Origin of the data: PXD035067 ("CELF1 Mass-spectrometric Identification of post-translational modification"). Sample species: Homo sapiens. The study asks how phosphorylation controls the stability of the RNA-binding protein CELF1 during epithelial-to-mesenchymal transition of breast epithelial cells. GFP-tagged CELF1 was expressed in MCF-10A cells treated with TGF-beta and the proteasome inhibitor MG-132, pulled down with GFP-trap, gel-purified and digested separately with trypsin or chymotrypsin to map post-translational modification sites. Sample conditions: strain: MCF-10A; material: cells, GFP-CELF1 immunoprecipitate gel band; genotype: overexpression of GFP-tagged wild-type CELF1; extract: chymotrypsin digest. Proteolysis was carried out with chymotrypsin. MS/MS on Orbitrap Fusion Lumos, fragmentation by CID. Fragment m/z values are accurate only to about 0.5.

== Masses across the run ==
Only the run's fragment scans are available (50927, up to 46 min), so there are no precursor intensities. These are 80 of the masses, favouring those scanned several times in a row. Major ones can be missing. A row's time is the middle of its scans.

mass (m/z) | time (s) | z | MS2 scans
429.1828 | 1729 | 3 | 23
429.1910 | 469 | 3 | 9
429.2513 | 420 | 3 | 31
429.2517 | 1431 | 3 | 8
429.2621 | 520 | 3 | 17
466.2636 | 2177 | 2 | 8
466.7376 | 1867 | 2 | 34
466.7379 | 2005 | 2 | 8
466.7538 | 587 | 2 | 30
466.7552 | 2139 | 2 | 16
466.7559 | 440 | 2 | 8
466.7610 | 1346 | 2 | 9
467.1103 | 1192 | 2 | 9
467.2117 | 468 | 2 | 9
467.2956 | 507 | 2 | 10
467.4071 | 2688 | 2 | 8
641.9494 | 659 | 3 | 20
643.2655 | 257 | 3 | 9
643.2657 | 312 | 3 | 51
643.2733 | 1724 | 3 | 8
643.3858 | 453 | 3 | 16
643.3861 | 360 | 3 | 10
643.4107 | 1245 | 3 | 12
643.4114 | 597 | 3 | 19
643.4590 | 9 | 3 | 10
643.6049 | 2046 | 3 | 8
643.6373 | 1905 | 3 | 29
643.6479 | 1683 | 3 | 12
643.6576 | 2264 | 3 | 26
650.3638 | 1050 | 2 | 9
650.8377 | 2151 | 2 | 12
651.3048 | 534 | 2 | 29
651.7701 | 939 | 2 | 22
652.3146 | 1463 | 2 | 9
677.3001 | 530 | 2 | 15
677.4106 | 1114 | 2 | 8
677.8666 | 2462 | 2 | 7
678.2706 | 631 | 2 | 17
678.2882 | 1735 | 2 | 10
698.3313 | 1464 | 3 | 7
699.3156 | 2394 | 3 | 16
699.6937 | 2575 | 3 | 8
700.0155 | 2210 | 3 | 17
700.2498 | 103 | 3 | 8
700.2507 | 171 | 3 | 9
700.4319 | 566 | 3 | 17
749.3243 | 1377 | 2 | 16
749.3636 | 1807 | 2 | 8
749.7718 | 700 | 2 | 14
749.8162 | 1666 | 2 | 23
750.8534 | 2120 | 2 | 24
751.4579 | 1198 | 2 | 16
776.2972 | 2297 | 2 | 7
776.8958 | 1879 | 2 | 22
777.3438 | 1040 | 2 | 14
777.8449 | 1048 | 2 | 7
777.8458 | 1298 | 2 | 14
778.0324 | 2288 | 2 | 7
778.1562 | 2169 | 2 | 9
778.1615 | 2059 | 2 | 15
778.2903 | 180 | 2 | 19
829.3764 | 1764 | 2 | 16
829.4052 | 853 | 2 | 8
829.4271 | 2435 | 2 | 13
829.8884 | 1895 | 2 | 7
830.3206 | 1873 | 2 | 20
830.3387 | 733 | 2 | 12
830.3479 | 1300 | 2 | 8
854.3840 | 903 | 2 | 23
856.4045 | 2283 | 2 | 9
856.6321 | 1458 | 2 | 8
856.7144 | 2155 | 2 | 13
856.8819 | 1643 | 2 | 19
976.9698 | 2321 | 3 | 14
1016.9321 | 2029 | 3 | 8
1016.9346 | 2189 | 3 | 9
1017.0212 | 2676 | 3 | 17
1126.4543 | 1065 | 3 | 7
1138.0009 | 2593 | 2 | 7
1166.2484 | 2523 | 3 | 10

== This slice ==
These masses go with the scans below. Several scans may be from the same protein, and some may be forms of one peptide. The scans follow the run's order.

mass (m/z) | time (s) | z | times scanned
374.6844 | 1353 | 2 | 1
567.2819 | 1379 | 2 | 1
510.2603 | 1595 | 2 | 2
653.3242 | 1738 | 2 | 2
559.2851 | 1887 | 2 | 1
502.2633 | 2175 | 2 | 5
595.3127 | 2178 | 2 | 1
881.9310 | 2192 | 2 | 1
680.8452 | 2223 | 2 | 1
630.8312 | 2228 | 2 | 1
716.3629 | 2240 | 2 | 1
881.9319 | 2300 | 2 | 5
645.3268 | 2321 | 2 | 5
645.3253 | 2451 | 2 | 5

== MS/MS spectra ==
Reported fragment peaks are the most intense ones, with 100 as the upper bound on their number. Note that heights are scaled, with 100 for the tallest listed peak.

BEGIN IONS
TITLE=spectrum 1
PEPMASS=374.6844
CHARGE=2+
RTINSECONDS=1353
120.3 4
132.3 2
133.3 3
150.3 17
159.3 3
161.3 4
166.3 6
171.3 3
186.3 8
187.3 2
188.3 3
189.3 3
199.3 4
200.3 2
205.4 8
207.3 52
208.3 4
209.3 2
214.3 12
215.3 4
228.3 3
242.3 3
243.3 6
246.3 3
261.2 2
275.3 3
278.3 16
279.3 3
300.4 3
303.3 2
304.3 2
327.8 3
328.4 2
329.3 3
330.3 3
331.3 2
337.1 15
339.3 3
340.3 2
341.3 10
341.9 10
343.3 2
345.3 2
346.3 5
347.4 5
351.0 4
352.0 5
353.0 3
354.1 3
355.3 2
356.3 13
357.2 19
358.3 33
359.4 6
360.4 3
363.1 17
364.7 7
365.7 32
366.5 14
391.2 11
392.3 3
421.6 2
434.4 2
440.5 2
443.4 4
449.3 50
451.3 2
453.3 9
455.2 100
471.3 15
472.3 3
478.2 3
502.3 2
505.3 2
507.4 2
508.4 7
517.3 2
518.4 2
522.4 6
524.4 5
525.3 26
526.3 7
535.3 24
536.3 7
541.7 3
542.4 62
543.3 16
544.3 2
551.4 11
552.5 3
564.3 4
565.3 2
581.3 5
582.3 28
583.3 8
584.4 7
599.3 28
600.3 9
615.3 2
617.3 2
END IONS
Rank 1: NVGSLAGM, 99%
What each peak is: 150.3 [y1], 207.3 [y2], 214.3 [b2], 243.3 [a3], 278.3 [y3], 341.3 [b4-NH3], 358.3 [b4], 359.4 [b4 M+1], 365.7 [parent-H2O++], 391.2 [y4], 392.3 [y4 M+1], 453.3 [b5-H2O], 471.3 [b5], 472.3 [b5 M+1], 524.4 [b6-H2O], 525.3 [b6-NH3], 526.3 [b6-NH3 M+1], 535.3 [y6], 536.3 [y6 M+1], 542.4 [b6], 543.3 [b6 M+1], 582.3 [b7-NH3], 583.3 [b7-NH3 M+1], 599.3 [b7], 600.3 [b7 M+1]

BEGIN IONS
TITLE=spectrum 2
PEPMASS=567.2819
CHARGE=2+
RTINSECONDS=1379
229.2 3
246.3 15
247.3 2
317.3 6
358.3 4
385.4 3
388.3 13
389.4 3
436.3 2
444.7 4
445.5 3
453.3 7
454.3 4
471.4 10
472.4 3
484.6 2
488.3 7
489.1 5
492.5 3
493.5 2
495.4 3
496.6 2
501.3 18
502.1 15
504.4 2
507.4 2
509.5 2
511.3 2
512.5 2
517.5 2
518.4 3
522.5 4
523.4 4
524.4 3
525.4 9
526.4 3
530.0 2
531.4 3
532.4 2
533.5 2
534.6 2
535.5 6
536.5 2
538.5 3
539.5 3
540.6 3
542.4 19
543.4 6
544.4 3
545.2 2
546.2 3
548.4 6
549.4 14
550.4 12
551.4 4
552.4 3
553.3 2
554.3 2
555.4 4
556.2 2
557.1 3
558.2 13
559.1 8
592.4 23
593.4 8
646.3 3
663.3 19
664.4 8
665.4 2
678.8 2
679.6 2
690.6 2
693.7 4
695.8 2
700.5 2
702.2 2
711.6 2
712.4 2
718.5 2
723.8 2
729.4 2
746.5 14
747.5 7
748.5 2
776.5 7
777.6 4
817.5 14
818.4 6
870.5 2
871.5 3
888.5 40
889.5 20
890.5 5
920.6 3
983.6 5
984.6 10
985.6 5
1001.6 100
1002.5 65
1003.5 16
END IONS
Compared with scan 1, the neutral mass is about 385.19 Da heavier. Recurring here: that scan's b4, b5 and b6. Moved by the same mass: scan 1's y1 to 535.5 (y5 here), y2 to 592.4 (y6 here), y3 to 663.3 (y7 here), y4 to 776.5 (y8 here), y6 to 920.6 (y10 here).
Rank 1: NVGSLAGM[Oxidation]AALN, 99%
What each peak is: 229.2 [y2-NH3], 246.3 [y2], 317.3 [y3], 358.3 [b4], 388.3 [y4], 389.4 [y4 M+1], 453.3 [b5-H2O], 471.4 [b5], 472.4 [b5 M+1], 525.4 [b6-NH3], 526.4 [b6-NH3 M+1], 535.5 [y5], 536.5 [y5 M+1], 542.4 [b6], 543.4 [b6 M+1], 558.2 [parent-H2O++], 592.4 [y6], 593.4 [y6 M+1], 663.3 [y7], 664.4 [y7 M+1], 746.5 [b8], 747.5 [b8 M+1], 776.5 [y8], 777.6 [y8 M+1], 817.5 [b9], 818.4 [b9 M+1], 870.5 [b10-H2O], 871.5 [b10-NH3], 888.5 [b10], 889.5 [b10 M+1], 920.6 [y10], 983.6 [b11-H2O], 984.6 [b11-NH3], 985.6 [b11-NH3 M+1], 1001.6 [b11], 1002.5 [b11 M+1]

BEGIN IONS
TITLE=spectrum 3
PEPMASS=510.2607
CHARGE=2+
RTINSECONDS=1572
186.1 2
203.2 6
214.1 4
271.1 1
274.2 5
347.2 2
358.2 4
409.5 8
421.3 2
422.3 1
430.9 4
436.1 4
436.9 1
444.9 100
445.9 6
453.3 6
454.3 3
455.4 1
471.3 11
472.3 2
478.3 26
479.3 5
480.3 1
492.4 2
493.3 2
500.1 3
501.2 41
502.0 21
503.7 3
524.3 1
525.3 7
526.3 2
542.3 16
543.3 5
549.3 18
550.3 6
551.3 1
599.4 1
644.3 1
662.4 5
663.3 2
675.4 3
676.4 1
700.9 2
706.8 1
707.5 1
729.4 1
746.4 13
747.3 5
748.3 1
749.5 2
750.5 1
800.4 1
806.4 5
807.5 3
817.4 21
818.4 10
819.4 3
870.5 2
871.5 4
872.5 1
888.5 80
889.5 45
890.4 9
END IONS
Compared with scan 2, this peptide measures about 114.04 Da lighter. Recurring here: that scan's b4, b5, b6, b8, b9 and b10. Moved by the same mass: scan 2's y3 to 203.2 (y2 here), y4 to 274.2 (y3 here), y5 to 421.3 (y4 here), y6 to 478.3 (y5 here), y7 to 549.3 (y6 here).
Rank 1: NVGSLAGM[Oxidation]AAL, 99%
What each peak is: 203.2 [y2], 214.1 [b2], 274.2 [y3], 358.2 [b4], 421.3 [y4], 453.3 [b5-H2O], 471.3 [b5], 472.3 [b5 M+1], 478.3 [y5], 479.3 [y5 M+1], 501.2 [parent-H2O++], 525.3 [b6-NH3], 526.3 [b6-NH3 M+1], 542.3 [b6], 543.3 [b6 M+1], 549.3 [y6], 550.3 [y6 M+1], 662.4 [y7], 663.3 [y7 M+1], 746.4 [b8], 747.3 [b8 M+1], 806.4 [y9], 807.5 [y9 M+1], 817.4 [b9], 818.4 [b9 M+1], 871.5 [b10-NH3], 872.5 [b10-NH3 M+1], 888.5 [b10], 889.5 [b10 M+1]

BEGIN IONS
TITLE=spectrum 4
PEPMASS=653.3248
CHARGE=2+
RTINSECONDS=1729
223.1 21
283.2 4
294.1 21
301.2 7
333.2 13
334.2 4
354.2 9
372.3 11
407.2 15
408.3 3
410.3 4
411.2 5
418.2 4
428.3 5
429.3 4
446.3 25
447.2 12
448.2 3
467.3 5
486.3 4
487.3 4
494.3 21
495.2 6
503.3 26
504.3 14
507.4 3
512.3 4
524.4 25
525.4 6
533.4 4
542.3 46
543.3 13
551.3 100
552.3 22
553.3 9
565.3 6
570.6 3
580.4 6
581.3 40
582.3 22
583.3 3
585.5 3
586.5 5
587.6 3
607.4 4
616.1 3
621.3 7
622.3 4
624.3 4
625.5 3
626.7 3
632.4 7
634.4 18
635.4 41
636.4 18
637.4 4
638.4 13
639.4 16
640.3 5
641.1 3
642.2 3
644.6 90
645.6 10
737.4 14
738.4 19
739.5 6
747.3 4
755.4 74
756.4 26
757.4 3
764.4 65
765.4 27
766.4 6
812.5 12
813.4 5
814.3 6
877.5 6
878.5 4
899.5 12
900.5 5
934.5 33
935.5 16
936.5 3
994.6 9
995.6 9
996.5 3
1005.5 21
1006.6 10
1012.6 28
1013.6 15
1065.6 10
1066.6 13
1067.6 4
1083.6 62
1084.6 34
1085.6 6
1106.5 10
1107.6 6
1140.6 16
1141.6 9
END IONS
Rank 1: AGATAGLNVGSLAGM[Oxidation], 99%
What each peak is: 223.1 [y2], 283.2 [b4-H2O], 294.1 [y3], 301.2 [b4], 354.2 [b5-H2O], 372.3 [b5], 407.2 [y4], 408.3 [y4 M+1], 411.2 [b6-H2O], 494.3 [y5], 495.2 [y5 M+1], 524.4 [b7-H2O], 525.4 [b7-H2O M+1], 533.4 [y6-H2O], 542.3 [b7], 543.3 [b7 M+1], 551.3 [y6], 552.3 [y6 M+1], 632.4 [y7-H2O], 638.4 [b8-H2O], 639.4 [b8-NH3], 640.3 [b8-NH3 M+1], 644.6 [parent-H2O++], 737.4 [b9-H2O], 738.4 [b9-NH3], 739.5 [b9-NH3 M+1], 747.3 [y8-NH3], 755.4 [b9], 756.4 [b9 M+1], 764.4 [y8], 765.4 [y8 M+1], 812.5 [b10], 813.4 [b10 M+1], 877.5 [y9], 878.5 [y9 M+1], 899.5 [b11], 900.5 [b11 M+1], 934.5 [y10], 935.5 [y10 M+1], 994.6 [b12-H2O], 1005.5 [y11], 1006.6 [y11 M+1], 1012.6 [b12], 1013.6 [b12 M+1], 1065.6 [b13-H2O], 1066.6 [b13-NH3], 1067.6 [b13-NH3 M+1], 1083.6 [b13], 1084.6 [b13 M+1], 1106.5 [y12], 1107.6 [y12 M+1], 1140.6 [b14], 1141.6 [b14 M+1]

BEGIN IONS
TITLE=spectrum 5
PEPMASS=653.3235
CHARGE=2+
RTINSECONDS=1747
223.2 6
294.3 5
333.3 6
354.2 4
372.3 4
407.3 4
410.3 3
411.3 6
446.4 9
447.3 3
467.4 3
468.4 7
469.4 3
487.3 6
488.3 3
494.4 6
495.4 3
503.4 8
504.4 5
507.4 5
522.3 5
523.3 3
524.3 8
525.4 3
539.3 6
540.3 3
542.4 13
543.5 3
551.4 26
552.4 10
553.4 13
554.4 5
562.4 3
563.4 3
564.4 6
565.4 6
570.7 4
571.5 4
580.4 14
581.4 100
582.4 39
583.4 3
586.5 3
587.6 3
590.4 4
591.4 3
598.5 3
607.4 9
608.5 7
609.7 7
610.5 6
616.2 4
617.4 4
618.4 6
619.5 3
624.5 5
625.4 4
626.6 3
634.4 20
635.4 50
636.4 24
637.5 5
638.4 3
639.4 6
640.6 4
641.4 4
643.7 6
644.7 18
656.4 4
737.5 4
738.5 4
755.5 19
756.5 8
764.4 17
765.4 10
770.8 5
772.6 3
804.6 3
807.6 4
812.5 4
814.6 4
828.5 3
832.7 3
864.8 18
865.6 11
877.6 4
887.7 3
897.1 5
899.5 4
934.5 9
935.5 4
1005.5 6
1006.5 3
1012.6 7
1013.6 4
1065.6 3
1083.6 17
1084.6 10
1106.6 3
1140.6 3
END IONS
Same precursor as scan 4 and at about the same time. Recurring here: that scan's y4, y5, y6, y8, y9, y10, y11 and y12.
Rank 1: AGATAGLNVGSLAGM[Oxidation], 99%
What each peak is: 223.2 [y2], 294.3 [y3], 354.2 [b5-H2O], 372.3 [b5], 407.3 [y4], 411.3 [b6-H2O], 494.4 [y5], 524.3 [b7-H2O], 525.4 [b7-H2O M+1], 542.4 [b7], 543.5 [b7 M+1], 551.4 [y6], 552.4 [y6 M+1], 639.4 [b8-NH3], 644.7 [parent-H2O++], 656.4 [b8], 737.5 [b9-H2O], 738.5 [b9-NH3], 755.5 [b9], 756.5 [b9 M+1], 764.4 [y8], 765.4 [y8 M+1], 812.5 [b10], 877.6 [y9], 899.5 [b11], 934.5 [y10], 935.5 [y10 M+1], 1005.5 [y11], 1006.5 [y11 M+1], 1012.6 [b12], 1013.6 [b12 M+1], 1065.6 [b13-H2O], 1083.6 [b13], 1084.6 [b13 M+1], 1106.6 [y12], 1140.6 [b14]

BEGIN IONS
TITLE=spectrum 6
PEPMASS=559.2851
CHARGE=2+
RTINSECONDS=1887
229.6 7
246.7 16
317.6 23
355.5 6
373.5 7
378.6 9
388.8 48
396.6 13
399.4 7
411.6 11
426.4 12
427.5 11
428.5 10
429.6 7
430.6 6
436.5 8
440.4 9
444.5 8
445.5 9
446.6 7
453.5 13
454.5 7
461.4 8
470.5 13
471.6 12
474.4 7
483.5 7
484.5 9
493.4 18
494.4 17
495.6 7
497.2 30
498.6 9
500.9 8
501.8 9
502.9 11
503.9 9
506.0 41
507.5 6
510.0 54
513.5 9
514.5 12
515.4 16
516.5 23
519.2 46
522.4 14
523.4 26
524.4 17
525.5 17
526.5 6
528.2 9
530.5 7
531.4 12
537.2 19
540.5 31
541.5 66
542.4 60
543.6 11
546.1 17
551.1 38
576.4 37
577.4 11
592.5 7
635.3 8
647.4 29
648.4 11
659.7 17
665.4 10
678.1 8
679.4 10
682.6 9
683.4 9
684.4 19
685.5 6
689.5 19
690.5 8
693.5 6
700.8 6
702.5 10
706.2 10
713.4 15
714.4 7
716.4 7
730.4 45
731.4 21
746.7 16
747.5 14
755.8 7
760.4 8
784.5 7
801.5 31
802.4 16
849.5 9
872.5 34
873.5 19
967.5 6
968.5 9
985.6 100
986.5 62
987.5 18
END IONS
Compared with scan 2, the neutral mass is about 15.99 Da lighter. Moved by the same mass: that scan's b8 to 730.4, b9 to 801.5, b10 to 872.5, b11 to 985.6, y5 to 519.2.
Rank 1: NVGSLAGMAALN, 99%
What each peak is: 519.2 [y5], 576.4 [y6], 577.4 [y6 M+1], 647.4 [y7], 648.4 [y7 M+1], 713.4 [b8-NH3], 714.4 [b8-NH3 M+1], 730.4 [b8], 731.4 [b8 M+1], 760.4 [y8], 784.5 [b9-NH3], 801.5 [b9], 802.4 [b9 M+1], 872.5 [b10], 873.5 [b10 M+1], 967.5 [b11-H2O], 985.6 [b11], 986.5 [b11 M+1]

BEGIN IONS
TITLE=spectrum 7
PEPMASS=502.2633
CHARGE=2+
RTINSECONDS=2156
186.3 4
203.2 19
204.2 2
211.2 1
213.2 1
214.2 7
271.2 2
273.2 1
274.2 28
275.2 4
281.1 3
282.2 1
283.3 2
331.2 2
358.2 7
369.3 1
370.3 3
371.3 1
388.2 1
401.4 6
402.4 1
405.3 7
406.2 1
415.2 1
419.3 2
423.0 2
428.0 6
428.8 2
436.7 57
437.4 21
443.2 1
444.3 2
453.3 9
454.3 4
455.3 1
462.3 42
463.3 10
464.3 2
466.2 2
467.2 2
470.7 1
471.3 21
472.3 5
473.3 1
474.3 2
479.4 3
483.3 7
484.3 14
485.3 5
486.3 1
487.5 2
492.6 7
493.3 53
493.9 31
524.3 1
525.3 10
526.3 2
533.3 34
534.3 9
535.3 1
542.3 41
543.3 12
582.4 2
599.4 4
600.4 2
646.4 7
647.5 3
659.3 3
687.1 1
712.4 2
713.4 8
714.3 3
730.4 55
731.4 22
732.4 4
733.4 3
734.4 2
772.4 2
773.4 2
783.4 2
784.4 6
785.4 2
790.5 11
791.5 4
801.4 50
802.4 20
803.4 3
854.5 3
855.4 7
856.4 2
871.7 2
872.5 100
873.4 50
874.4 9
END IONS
Against scan 3, the neutral mass is about 15.99 Da lighter. Shared peaks include scan 3's b2, b4, b5, b6, y2 and y3. Shifted by that mass: that scan's b8 to 730.4, b9 to 801.4, b10 to 872.5, y4 to 405.3, y5 to 462.3.
Rank 1: NVGSLAGMAAL, 99%
What each peak is: 203.2 [y2], 214.2 [b2], 274.2 [y3], 358.2 [b4], 405.3 [y4], 406.2 [y4 M+1], 453.3 [b5-H2O], 462.3 [y5], 463.3 [y5 M+1], 471.3 [b5], 472.3 [b5 M+1], 493.3 [parent-H2O++], 525.3 [b6-NH3], 526.3 [b6-NH3 M+1], 533.3 [y6], 534.3 [y6 M+1], 542.3 [b6], 543.3 [b6 M+1], 599.4 [b7], 600.4 [b7 M+1], 646.4 [y7], 647.5 [y7 M+1], 713.4 [b8-NH3], 714.3 [b8-NH3 M+1], 730.4 [b8], 731.4 [b8 M+1], 772.4 [y9-H2O], 773.4 [y9-H2O M+1], 784.4 [b9-NH3], 785.4 [b9-NH3 M+1], 790.5 [y9], 791.5 [y9 M+1], 801.4 [b9], 802.4 [b9 M+1], 854.5 [b10-H2O], 855.4 [b10-NH3], 856.4 [b10-NH3 M+1], 872.5 [b10], 873.4 [b10 M+1]

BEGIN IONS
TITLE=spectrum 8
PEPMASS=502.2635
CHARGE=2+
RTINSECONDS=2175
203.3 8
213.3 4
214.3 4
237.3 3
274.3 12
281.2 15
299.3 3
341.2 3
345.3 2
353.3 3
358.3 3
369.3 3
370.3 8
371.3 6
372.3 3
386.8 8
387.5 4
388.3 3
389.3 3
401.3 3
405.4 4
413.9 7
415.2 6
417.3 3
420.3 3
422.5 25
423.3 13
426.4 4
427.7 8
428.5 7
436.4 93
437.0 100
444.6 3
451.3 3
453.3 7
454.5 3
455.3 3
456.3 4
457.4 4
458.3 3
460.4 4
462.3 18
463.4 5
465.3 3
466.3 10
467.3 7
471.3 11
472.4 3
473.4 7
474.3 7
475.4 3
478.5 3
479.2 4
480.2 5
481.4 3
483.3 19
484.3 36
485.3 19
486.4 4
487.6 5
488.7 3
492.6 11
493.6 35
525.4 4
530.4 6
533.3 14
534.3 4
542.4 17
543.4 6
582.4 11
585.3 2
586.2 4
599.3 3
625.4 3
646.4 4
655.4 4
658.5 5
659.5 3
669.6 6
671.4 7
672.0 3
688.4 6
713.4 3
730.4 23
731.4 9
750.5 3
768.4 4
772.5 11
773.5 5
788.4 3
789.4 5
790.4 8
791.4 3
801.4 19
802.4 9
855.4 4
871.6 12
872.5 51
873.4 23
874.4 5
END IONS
The same precursor as scan 7 and at about the same time. Shared peaks include that scan's b8, b9, b10, y3, y5, y6, y7 and y9.
Rank 1: NVGSLAGMAAL, 99%
What each peak is: 214.3 [b2], 274.3 [y3], 341.2 [b4-NH3], 358.3 [b4], 453.3 [b5-H2O], 454.5 [b5-H2O M+1], 462.3 [y5], 463.4 [y5 M+1], 471.3 [b5], 472.4 [b5 M+1], 493.6 [parent-H2O++], 533.3 [y6], 534.3 [y6 M+1], 542.4 [b6], 543.4 [b6 M+1], 582.4 [b7-NH3], 599.3 [b7], 646.4 [y7], 713.4 [b8-NH3], 730.4 [b8], 731.4 [b8 M+1], 772.5 [y9-H2O], 790.4 [y9], 791.4 [y9 M+1], 801.4 [b9], 802.4 [b9 M+1], 855.4 [b10-NH3], 871.6 [y10-H2O], 872.5 [b10], 873.4 [b10 M+1]

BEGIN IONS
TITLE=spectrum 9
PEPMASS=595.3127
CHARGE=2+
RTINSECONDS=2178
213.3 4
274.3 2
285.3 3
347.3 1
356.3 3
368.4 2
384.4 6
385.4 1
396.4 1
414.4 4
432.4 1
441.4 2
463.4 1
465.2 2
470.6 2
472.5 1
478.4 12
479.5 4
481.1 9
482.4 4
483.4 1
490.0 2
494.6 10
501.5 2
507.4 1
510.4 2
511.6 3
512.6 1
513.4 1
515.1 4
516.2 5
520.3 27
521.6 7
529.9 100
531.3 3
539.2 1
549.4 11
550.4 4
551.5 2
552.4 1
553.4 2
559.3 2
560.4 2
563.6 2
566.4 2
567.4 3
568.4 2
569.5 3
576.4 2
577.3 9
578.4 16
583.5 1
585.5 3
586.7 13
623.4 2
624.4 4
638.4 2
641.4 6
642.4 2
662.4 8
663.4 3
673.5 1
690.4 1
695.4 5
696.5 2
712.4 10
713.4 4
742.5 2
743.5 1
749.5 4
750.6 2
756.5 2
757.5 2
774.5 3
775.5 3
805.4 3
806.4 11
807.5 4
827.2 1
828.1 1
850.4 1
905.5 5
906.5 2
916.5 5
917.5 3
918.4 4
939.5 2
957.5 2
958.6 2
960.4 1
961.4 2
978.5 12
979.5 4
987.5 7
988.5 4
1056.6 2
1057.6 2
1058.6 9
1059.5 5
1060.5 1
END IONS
Relative to scan 3, the neutral mass is about 170.10 Da heavier. Shared peaks include scan 3's y3, y5, y6, y7 and y9. Shifted by that mass: that scan's b2 to 384.4 (b4 here), b5 to 641.4 (b7 here), b6 to 712.4 (b8 here), b8 to 916.5 (b10 here), b9 to 987.5 (b11 here).
Rank 1: GLNVGSLAGM[Oxidation]AAL, 99%
What each peak is: 274.3 [y3], 285.3 [b3], 356.3 [a4], 384.4 [b4], 385.4 [b4 M+1], 441.4 [b5], 478.4 [y5], 479.5 [y5 M+1], 531.3 [y6-H2O], 549.4 [y6], 550.4 [y6 M+1], 586.7 [parent-H2O++], 623.4 [b7-H2O], 624.4 [b7-NH3], 641.4 [b7], 642.4 [b7 M+1], 662.4 [y7], 663.4 [y7 M+1], 695.4 [b8-NH3], 696.5 [b8-NH3 M+1], 712.4 [b8], 713.4 [b8 M+1], 749.5 [y8], 750.6 [y8 M+1], 806.4 [y9], 807.5 [y9 M+1], 905.5 [y10], 906.5 [y10 M+1], 916.5 [b10], 917.5 [b10 M+1], 987.5 [b11], 988.5 [b11 M+1], 1058.6 [b12], 1059.5 [b12 M+1]

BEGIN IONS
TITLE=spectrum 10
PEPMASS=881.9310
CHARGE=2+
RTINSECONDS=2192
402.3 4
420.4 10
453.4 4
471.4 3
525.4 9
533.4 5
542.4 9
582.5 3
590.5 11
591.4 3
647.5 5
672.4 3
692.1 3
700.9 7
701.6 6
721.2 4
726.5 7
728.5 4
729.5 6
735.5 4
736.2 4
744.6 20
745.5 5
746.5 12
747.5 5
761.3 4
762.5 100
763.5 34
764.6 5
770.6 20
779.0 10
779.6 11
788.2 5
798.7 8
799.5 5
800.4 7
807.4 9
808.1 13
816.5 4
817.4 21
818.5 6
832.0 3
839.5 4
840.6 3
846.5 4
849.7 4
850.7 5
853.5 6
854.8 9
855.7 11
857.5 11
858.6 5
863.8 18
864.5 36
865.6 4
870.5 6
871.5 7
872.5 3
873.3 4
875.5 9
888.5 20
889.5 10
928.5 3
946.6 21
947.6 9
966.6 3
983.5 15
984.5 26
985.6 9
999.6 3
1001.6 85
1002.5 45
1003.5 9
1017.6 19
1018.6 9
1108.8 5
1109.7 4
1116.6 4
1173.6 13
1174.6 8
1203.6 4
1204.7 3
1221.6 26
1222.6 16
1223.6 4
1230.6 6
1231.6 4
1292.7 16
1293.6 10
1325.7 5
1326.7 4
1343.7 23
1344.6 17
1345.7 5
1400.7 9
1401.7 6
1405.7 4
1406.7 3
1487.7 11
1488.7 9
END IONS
Relative to scan 2, this peptide measures about 629.30 Da heavier. The peaks in common include scan 2's b5, b6, b8, b9, b10 and b11. Moved by the same mass: scan 2's y2 to 875.5 (y10 here), y3 to 946.6 (y11 here), y4 to 1017.6 (y12 here), y6 to 1221.6 (y14 here), y7 to 1292.7 (y15 here).
Rank 1: NVGSLAGM[Oxidation]AALN[Deamidated]GGLGSSGL, 98%
What each peak is: 402.3 [y5-H2O], 420.4 [y5], 453.4 [b5-H2O], 471.4 [b5], 525.4 [b6-NH3], 533.4 [y6], 542.4 [b6], 582.5 [b7-NH3], 590.5 [y7], 591.4 [y7 M+1], 647.5 [y8], 728.5 [b8-H2O], 729.5 [b8-NH3], 746.5 [b8], 747.5 [b8 M+1], 762.5 [y9], 763.5 [y9 M+1], 800.4 [b9-NH3], 817.4 [b9], 818.5 [b9 M+1], 857.5 [y10-H2O], 870.5 [b10-H2O], 871.5 [b10-NH3], 872.5 [b10-NH3 M+1], 875.5 [y10], 888.5 [b10], 889.5 [b10 M+1], 928.5 [y11-H2O], 946.6 [y11], 947.6 [y11 M+1], 983.5 [b11-H2O], 984.5 [b11-NH3], 985.6 [b11-NH3 M+1], 999.6 [y12-H2O], 1001.6 [b11], 1002.5 [b11 M+1], 1017.6 [y12], 1018.6 [y12 M+1], 1116.6 [b12], 1173.6 [b13], 1174.6 [b13 M+1], 1203.6 [y14-H2O], 1221.6 [y14], 1222.6 [y14 M+1], 1230.6 [b14], 1231.6 [b14 M+1], 1292.7 [y15], 1293.6 [y15 M+1], 1325.7 [b15-H2O], 1343.7 [b15], 1344.6 [b15 M+1], 1400.7 [b16], 1401.7 [b16 M+1], 1405.7 [y16], 1406.7 [y16 M+1], 1487.7 [b17], 1488.7 [b17 M+1]

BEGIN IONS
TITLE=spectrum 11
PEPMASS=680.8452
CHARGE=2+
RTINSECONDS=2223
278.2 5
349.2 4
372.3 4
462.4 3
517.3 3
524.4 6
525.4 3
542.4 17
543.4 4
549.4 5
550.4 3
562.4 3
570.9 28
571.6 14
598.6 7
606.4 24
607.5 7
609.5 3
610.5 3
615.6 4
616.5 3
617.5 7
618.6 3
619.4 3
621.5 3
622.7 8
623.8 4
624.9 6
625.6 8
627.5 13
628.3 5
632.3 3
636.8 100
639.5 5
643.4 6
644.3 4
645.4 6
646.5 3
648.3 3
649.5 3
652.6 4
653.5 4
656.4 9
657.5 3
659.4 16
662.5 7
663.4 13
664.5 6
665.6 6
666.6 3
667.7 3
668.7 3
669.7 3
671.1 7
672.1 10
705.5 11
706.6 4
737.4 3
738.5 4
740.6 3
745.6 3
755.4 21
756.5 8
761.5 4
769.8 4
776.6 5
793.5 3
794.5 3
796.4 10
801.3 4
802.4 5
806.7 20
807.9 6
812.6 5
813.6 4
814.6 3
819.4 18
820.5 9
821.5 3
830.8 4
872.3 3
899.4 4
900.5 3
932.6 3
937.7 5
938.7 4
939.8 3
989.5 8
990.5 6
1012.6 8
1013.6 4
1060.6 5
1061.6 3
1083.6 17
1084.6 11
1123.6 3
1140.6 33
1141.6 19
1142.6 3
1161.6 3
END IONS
Relative to scan 4, this peptide measures about 55.04 Da heavier. The peaks in common include scan 4's b5, b7, b9, b10, b11, b12, b13 and b14. Moved by the same mass: scan 4's y2 to 278.2 (y3 here), y3 to 349.2 (y4 here), y4 to 462.4 (y5 here), y5 to 549.4 (y6 here), y6 to 606.4 (y7 here).
Rank 1: AGATAGLNVGSLAGMA, 99%
What each peak is: 278.2 [y3], 349.2 [y4], 372.3 [b5], 462.4 [y5], 524.4 [b7-H2O], 525.4 [b7-H2O M+1], 542.4 [b7], 543.4 [b7 M+1], 549.4 [y6], 606.4 [y7], 607.5 [y7 M+1], 656.4 [b8], 657.5 [b8 M+1], 672.1 [parent-H2O++], 705.5 [y8], 706.6 [y8 M+1], 737.4 [b9-H2O], 738.5 [b9-NH3], 755.4 [b9], 756.5 [b9 M+1], 794.5 [b10-H2O], 802.4 [y9-NH3], 812.6 [b10], 819.4 [y9], 820.5 [y9 M+1], 899.4 [b11], 932.6 [y10], 989.5 [y11], 990.5 [y11 M+1], 1012.6 [b12], 1013.6 [b12 M+1], 1060.6 [y12], 1061.6 [y12 M+1], 1083.6 [b13], 1084.6 [b13 M+1], 1123.6 [b14-NH3], 1140.6 [b14], 1141.6 [b14 M+1], 1161.6 [y13]

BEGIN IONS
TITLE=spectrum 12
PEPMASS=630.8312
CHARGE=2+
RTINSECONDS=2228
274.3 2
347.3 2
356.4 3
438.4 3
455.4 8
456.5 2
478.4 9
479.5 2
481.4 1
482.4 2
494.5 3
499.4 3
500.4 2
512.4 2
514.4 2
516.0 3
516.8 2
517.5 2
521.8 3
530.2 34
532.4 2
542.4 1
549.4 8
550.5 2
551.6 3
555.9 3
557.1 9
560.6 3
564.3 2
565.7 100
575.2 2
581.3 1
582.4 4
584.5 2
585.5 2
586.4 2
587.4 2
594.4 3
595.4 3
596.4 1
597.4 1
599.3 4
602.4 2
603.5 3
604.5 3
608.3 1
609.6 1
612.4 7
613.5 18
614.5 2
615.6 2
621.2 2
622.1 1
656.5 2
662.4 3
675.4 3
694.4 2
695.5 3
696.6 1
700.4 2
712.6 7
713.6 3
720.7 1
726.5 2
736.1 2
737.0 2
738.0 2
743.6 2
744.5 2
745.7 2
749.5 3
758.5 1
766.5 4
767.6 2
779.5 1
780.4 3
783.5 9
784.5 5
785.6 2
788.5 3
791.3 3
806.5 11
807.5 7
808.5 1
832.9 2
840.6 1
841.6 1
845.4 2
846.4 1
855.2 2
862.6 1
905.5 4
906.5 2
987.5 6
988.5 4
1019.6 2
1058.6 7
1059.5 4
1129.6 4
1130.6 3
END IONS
Compared with scan 9, this peptide measures about 71.04 Da heavier. The peaks in common include that scan's y5, y6, y7, y8, y9 and y10. Shifted by that mass: scan 9's b3 to 356.4 (b4 here), b4 to 455.4 (b5 here), b5 to 512.4 (b6 here), b7 to 712.6 (b8 here), b8 to 783.5 (b9 here).
Rank 1: AGLNVGSLAGM[Oxidation]AAL, 99%
What each peak is: 356.4 [b4], 455.4 [b5], 456.5 [b5 M+1], 478.4 [y5], 479.5 [y5 M+1], 512.4 [b6], 549.4 [y6], 550.5 [y6 M+1], 582.4 [b7-NH3], 599.3 [b7], 662.4 [y7], 695.5 [b8-NH3], 696.6 [b8-NH3 M+1], 712.6 [b8], 713.6 [b8 M+1], 749.5 [y8], 766.5 [b9-NH3], 767.6 [b9-NH3 M+1], 783.5 [b9], 784.5 [b9 M+1], 788.5 [y9-H2O], 806.5 [y9], 807.5 [y9 M+1], 905.5 [y10], 906.5 [y10 M+1], 987.5 [b11], 988.5 [b11 M+1], 1058.6 [b12], 1059.5 [b12 M+1], 1129.6 [b13], 1130.6 [b13 M+1]

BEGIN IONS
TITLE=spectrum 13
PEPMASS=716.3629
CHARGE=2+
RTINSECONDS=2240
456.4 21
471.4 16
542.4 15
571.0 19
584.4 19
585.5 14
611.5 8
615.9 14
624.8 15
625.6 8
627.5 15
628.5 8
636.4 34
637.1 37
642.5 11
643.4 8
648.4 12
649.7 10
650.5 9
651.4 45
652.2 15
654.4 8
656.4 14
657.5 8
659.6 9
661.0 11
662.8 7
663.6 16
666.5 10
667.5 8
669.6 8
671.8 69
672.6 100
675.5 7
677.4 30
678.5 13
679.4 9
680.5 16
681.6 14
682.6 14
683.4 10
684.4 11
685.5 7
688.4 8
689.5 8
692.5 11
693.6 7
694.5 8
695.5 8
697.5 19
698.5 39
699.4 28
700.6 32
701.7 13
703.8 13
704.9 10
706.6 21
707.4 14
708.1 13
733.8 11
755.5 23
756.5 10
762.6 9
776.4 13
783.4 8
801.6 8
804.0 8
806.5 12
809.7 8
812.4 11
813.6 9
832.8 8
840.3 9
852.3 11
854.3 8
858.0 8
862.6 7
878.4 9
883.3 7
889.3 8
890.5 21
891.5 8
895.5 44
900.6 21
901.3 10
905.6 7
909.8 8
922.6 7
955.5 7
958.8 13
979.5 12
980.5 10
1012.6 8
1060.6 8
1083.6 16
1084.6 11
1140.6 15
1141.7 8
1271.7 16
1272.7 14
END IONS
Compared with scan 11, the neutral mass is about 71.04 Da heavier. The peaks in common include scan 11's b7, b8, b9, b10, b12, b13 and b14. Shifted by that mass: that scan's y7 to 677.4 (y8 here), y8 to 776.4 (y9 here), y9 to 890.5 (y10 here), y11 to 1060.6 (y12 here).
Rank 1: AGATAGLNVGSLAGMAA, 90%
What each peak is: 542.4 [b7], 656.4 [b8], 657.5 [b8 M+1], 677.4 [y8], 678.5 [y8 M+1], 755.5 [b9], 756.5 [b9 M+1], 776.4 [y9], 812.4 [b10], 890.5 [y10], 891.5 [y10 M+1], 1012.6 [b12], 1060.6 [y12], 1083.6 [b13], 1084.6 [b13 M+1], 1140.6 [b14], 1141.7 [b14 M+1], 1271.7 [b15], 1272.7 [b15 M+1]

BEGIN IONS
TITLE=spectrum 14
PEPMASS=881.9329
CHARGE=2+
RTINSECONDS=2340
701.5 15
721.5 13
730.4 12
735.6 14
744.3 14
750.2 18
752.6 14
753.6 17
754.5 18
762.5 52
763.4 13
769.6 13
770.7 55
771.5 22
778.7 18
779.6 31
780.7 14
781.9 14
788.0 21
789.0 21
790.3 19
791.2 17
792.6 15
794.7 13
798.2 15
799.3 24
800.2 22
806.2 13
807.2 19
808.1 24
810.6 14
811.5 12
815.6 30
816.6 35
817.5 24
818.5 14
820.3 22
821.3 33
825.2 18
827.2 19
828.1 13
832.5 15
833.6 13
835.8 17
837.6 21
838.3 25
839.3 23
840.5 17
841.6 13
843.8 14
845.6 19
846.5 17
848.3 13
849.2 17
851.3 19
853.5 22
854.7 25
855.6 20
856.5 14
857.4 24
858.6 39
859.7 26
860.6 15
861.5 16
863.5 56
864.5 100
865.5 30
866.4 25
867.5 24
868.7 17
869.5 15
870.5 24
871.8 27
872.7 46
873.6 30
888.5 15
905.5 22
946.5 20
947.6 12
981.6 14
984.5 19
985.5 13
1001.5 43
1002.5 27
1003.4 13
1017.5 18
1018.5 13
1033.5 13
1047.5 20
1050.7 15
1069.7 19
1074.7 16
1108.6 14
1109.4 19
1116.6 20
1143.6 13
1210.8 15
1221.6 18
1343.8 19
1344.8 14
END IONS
Same precursor as scan 10, but 2 min later. The peaks in common include that scan's b10, b11, b12, b15, y9, y11, y12 and y14.
Rank 1: NVGSLAGM[Oxidation]AALN[Deamidated]GGLGSSGL, 75%; else other, 25%
What each peak is: 762.5 [y9], 763.4 [y9 M+1], 870.5 [b10-H2O], 872.7 [parent-H2O++], 888.5 [b10], 946.5 [y11], 947.6 [y11 M+1], 1001.5 [b11], 1002.5 [b11 M+1], 1017.5 [y12], 1018.5 [y12 M+1], 1116.6 [b12], 1221.6 [y14], 1343.8 [b15], 1344.8 [b15 M+1]

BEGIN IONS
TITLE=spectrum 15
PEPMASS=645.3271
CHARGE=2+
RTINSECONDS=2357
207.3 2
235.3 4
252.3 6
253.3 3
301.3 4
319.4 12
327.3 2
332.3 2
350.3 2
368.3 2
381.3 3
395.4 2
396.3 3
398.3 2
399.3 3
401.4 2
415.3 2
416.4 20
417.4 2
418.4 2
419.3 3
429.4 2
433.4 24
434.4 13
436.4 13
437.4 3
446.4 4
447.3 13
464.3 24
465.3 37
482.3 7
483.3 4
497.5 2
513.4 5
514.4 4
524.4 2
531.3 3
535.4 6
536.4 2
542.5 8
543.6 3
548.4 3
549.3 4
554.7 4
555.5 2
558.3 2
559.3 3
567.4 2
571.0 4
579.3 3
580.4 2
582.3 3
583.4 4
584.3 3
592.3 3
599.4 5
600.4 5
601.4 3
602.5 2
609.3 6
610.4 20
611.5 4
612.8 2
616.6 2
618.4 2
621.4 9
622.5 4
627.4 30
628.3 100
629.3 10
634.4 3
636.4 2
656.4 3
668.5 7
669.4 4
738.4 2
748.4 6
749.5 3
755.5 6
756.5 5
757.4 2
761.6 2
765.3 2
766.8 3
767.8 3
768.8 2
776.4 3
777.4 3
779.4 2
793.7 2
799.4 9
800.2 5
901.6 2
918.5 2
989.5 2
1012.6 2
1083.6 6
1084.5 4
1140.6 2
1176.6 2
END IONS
Against scan 5, this peptide measures about 15.99 Da lighter. Recurring here: that scan's b7, b8, b9, b12 and b13. Shifted by that mass: that scan's y2 to 207.3, y6 to 535.4, y8 to 748.4, y10 to 918.5.
Rank 1: AGATAGLNVGSLAGM, 90%
What each peak is: 207.3 [y2], 301.3 [b4], 535.4 [y6], 536.4 [y6 M+1], 542.5 [b7], 543.6 [b7 M+1], 634.4 [y7], 656.4 [b8], 748.4 [y8], 749.5 [y8 M+1], 755.5 [b9], 901.6 [y10-NH3], 918.5 [y10], 1012.6 [b12], 1083.6 [b13], 1084.5 [b13 M+1]

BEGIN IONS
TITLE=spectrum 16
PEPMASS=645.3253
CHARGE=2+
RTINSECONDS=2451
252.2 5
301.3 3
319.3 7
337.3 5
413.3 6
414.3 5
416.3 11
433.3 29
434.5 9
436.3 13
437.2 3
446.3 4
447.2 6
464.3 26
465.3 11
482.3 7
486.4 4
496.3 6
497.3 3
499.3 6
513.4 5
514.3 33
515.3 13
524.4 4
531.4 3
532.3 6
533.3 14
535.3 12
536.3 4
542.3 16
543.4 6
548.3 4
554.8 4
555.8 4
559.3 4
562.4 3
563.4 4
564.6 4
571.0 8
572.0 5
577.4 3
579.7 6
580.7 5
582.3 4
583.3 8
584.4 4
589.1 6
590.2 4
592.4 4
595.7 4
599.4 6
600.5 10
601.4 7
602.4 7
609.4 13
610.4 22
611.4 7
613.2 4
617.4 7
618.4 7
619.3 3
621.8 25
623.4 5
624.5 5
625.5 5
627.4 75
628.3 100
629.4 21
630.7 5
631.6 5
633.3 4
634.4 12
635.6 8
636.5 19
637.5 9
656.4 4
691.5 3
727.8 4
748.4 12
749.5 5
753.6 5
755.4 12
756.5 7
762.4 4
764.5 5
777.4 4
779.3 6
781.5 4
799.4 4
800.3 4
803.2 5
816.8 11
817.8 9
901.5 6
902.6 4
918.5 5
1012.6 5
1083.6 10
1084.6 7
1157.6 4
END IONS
Same precursor as scan 15, but 2 min later. Recurring here: that scan's b8, b9, b12, b13, y6, y7, y8 and y10.
Rank 1: AGATAGLNVGSLAGM, 75%; else other, 25%
What each peak is: 301.3 [b4], 514.3 [a7], 524.4 [b7-H2O], 535.3 [y6], 536.3 [y6 M+1], 542.3 [b7], 543.4 [b7 M+1], 634.4 [y7], 636.5 [parent-H2O++], 656.4 [b8], 748.4 [y8], 749.5 [y8 M+1], 755.4 [b9], 756.5 [b9 M+1], 918.5 [y10], 1012.6 [b12], 1083.6 [b13], 1084.6 [b13 M+1]

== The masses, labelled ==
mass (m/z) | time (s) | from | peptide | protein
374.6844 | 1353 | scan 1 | NVGSLAGM | CELF1
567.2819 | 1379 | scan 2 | NVGSLAGM[Oxidation]AALN | CELF1
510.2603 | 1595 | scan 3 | NVGSLAGM[Oxidation]AAL | CELF1
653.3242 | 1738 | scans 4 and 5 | AGATAGLNVGSLAGM[Oxidation] | CELF1
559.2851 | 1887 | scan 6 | NVGSLAGMAALN | CELF1
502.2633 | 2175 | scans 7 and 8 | NVGSLAGMAAL | CELF1
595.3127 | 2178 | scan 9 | GLNVGSLAGM[Oxidation]AAL | CELF1
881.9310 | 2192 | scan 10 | NVGSLAGM[Oxidation]AALN[Deamidated]GGLGSSGL | CELF1
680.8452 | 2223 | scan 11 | AGATAGLNVGSLAGMA | CELF1
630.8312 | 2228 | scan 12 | AGLNVGSLAGM[Oxidation]AAL | CELF1
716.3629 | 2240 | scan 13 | AGATAGLNVGSLAGMAA | CELF1
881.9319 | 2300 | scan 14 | NVGSLAGM[Oxidation]AALN[Deamidated]GGLGSSGL (uncertain) | CELF1, if the peptide is right
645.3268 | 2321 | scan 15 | AGATAGLNVGSLAGM | CELF1
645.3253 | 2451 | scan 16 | AGATAGLNVGSLAGM (uncertain) | CELF1, if the peptide is right

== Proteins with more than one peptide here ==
- Scans 1, 2, 3, 4, 5, 6, 7, 8, 9, 10, 11, 12, 13 and 15: 9 peptides of CUGBP Elav-like family member 1 (CELF1, Q92879). These scans cover residues 322-348 of its 486 residues. Scans 14 and 16 may belong here too.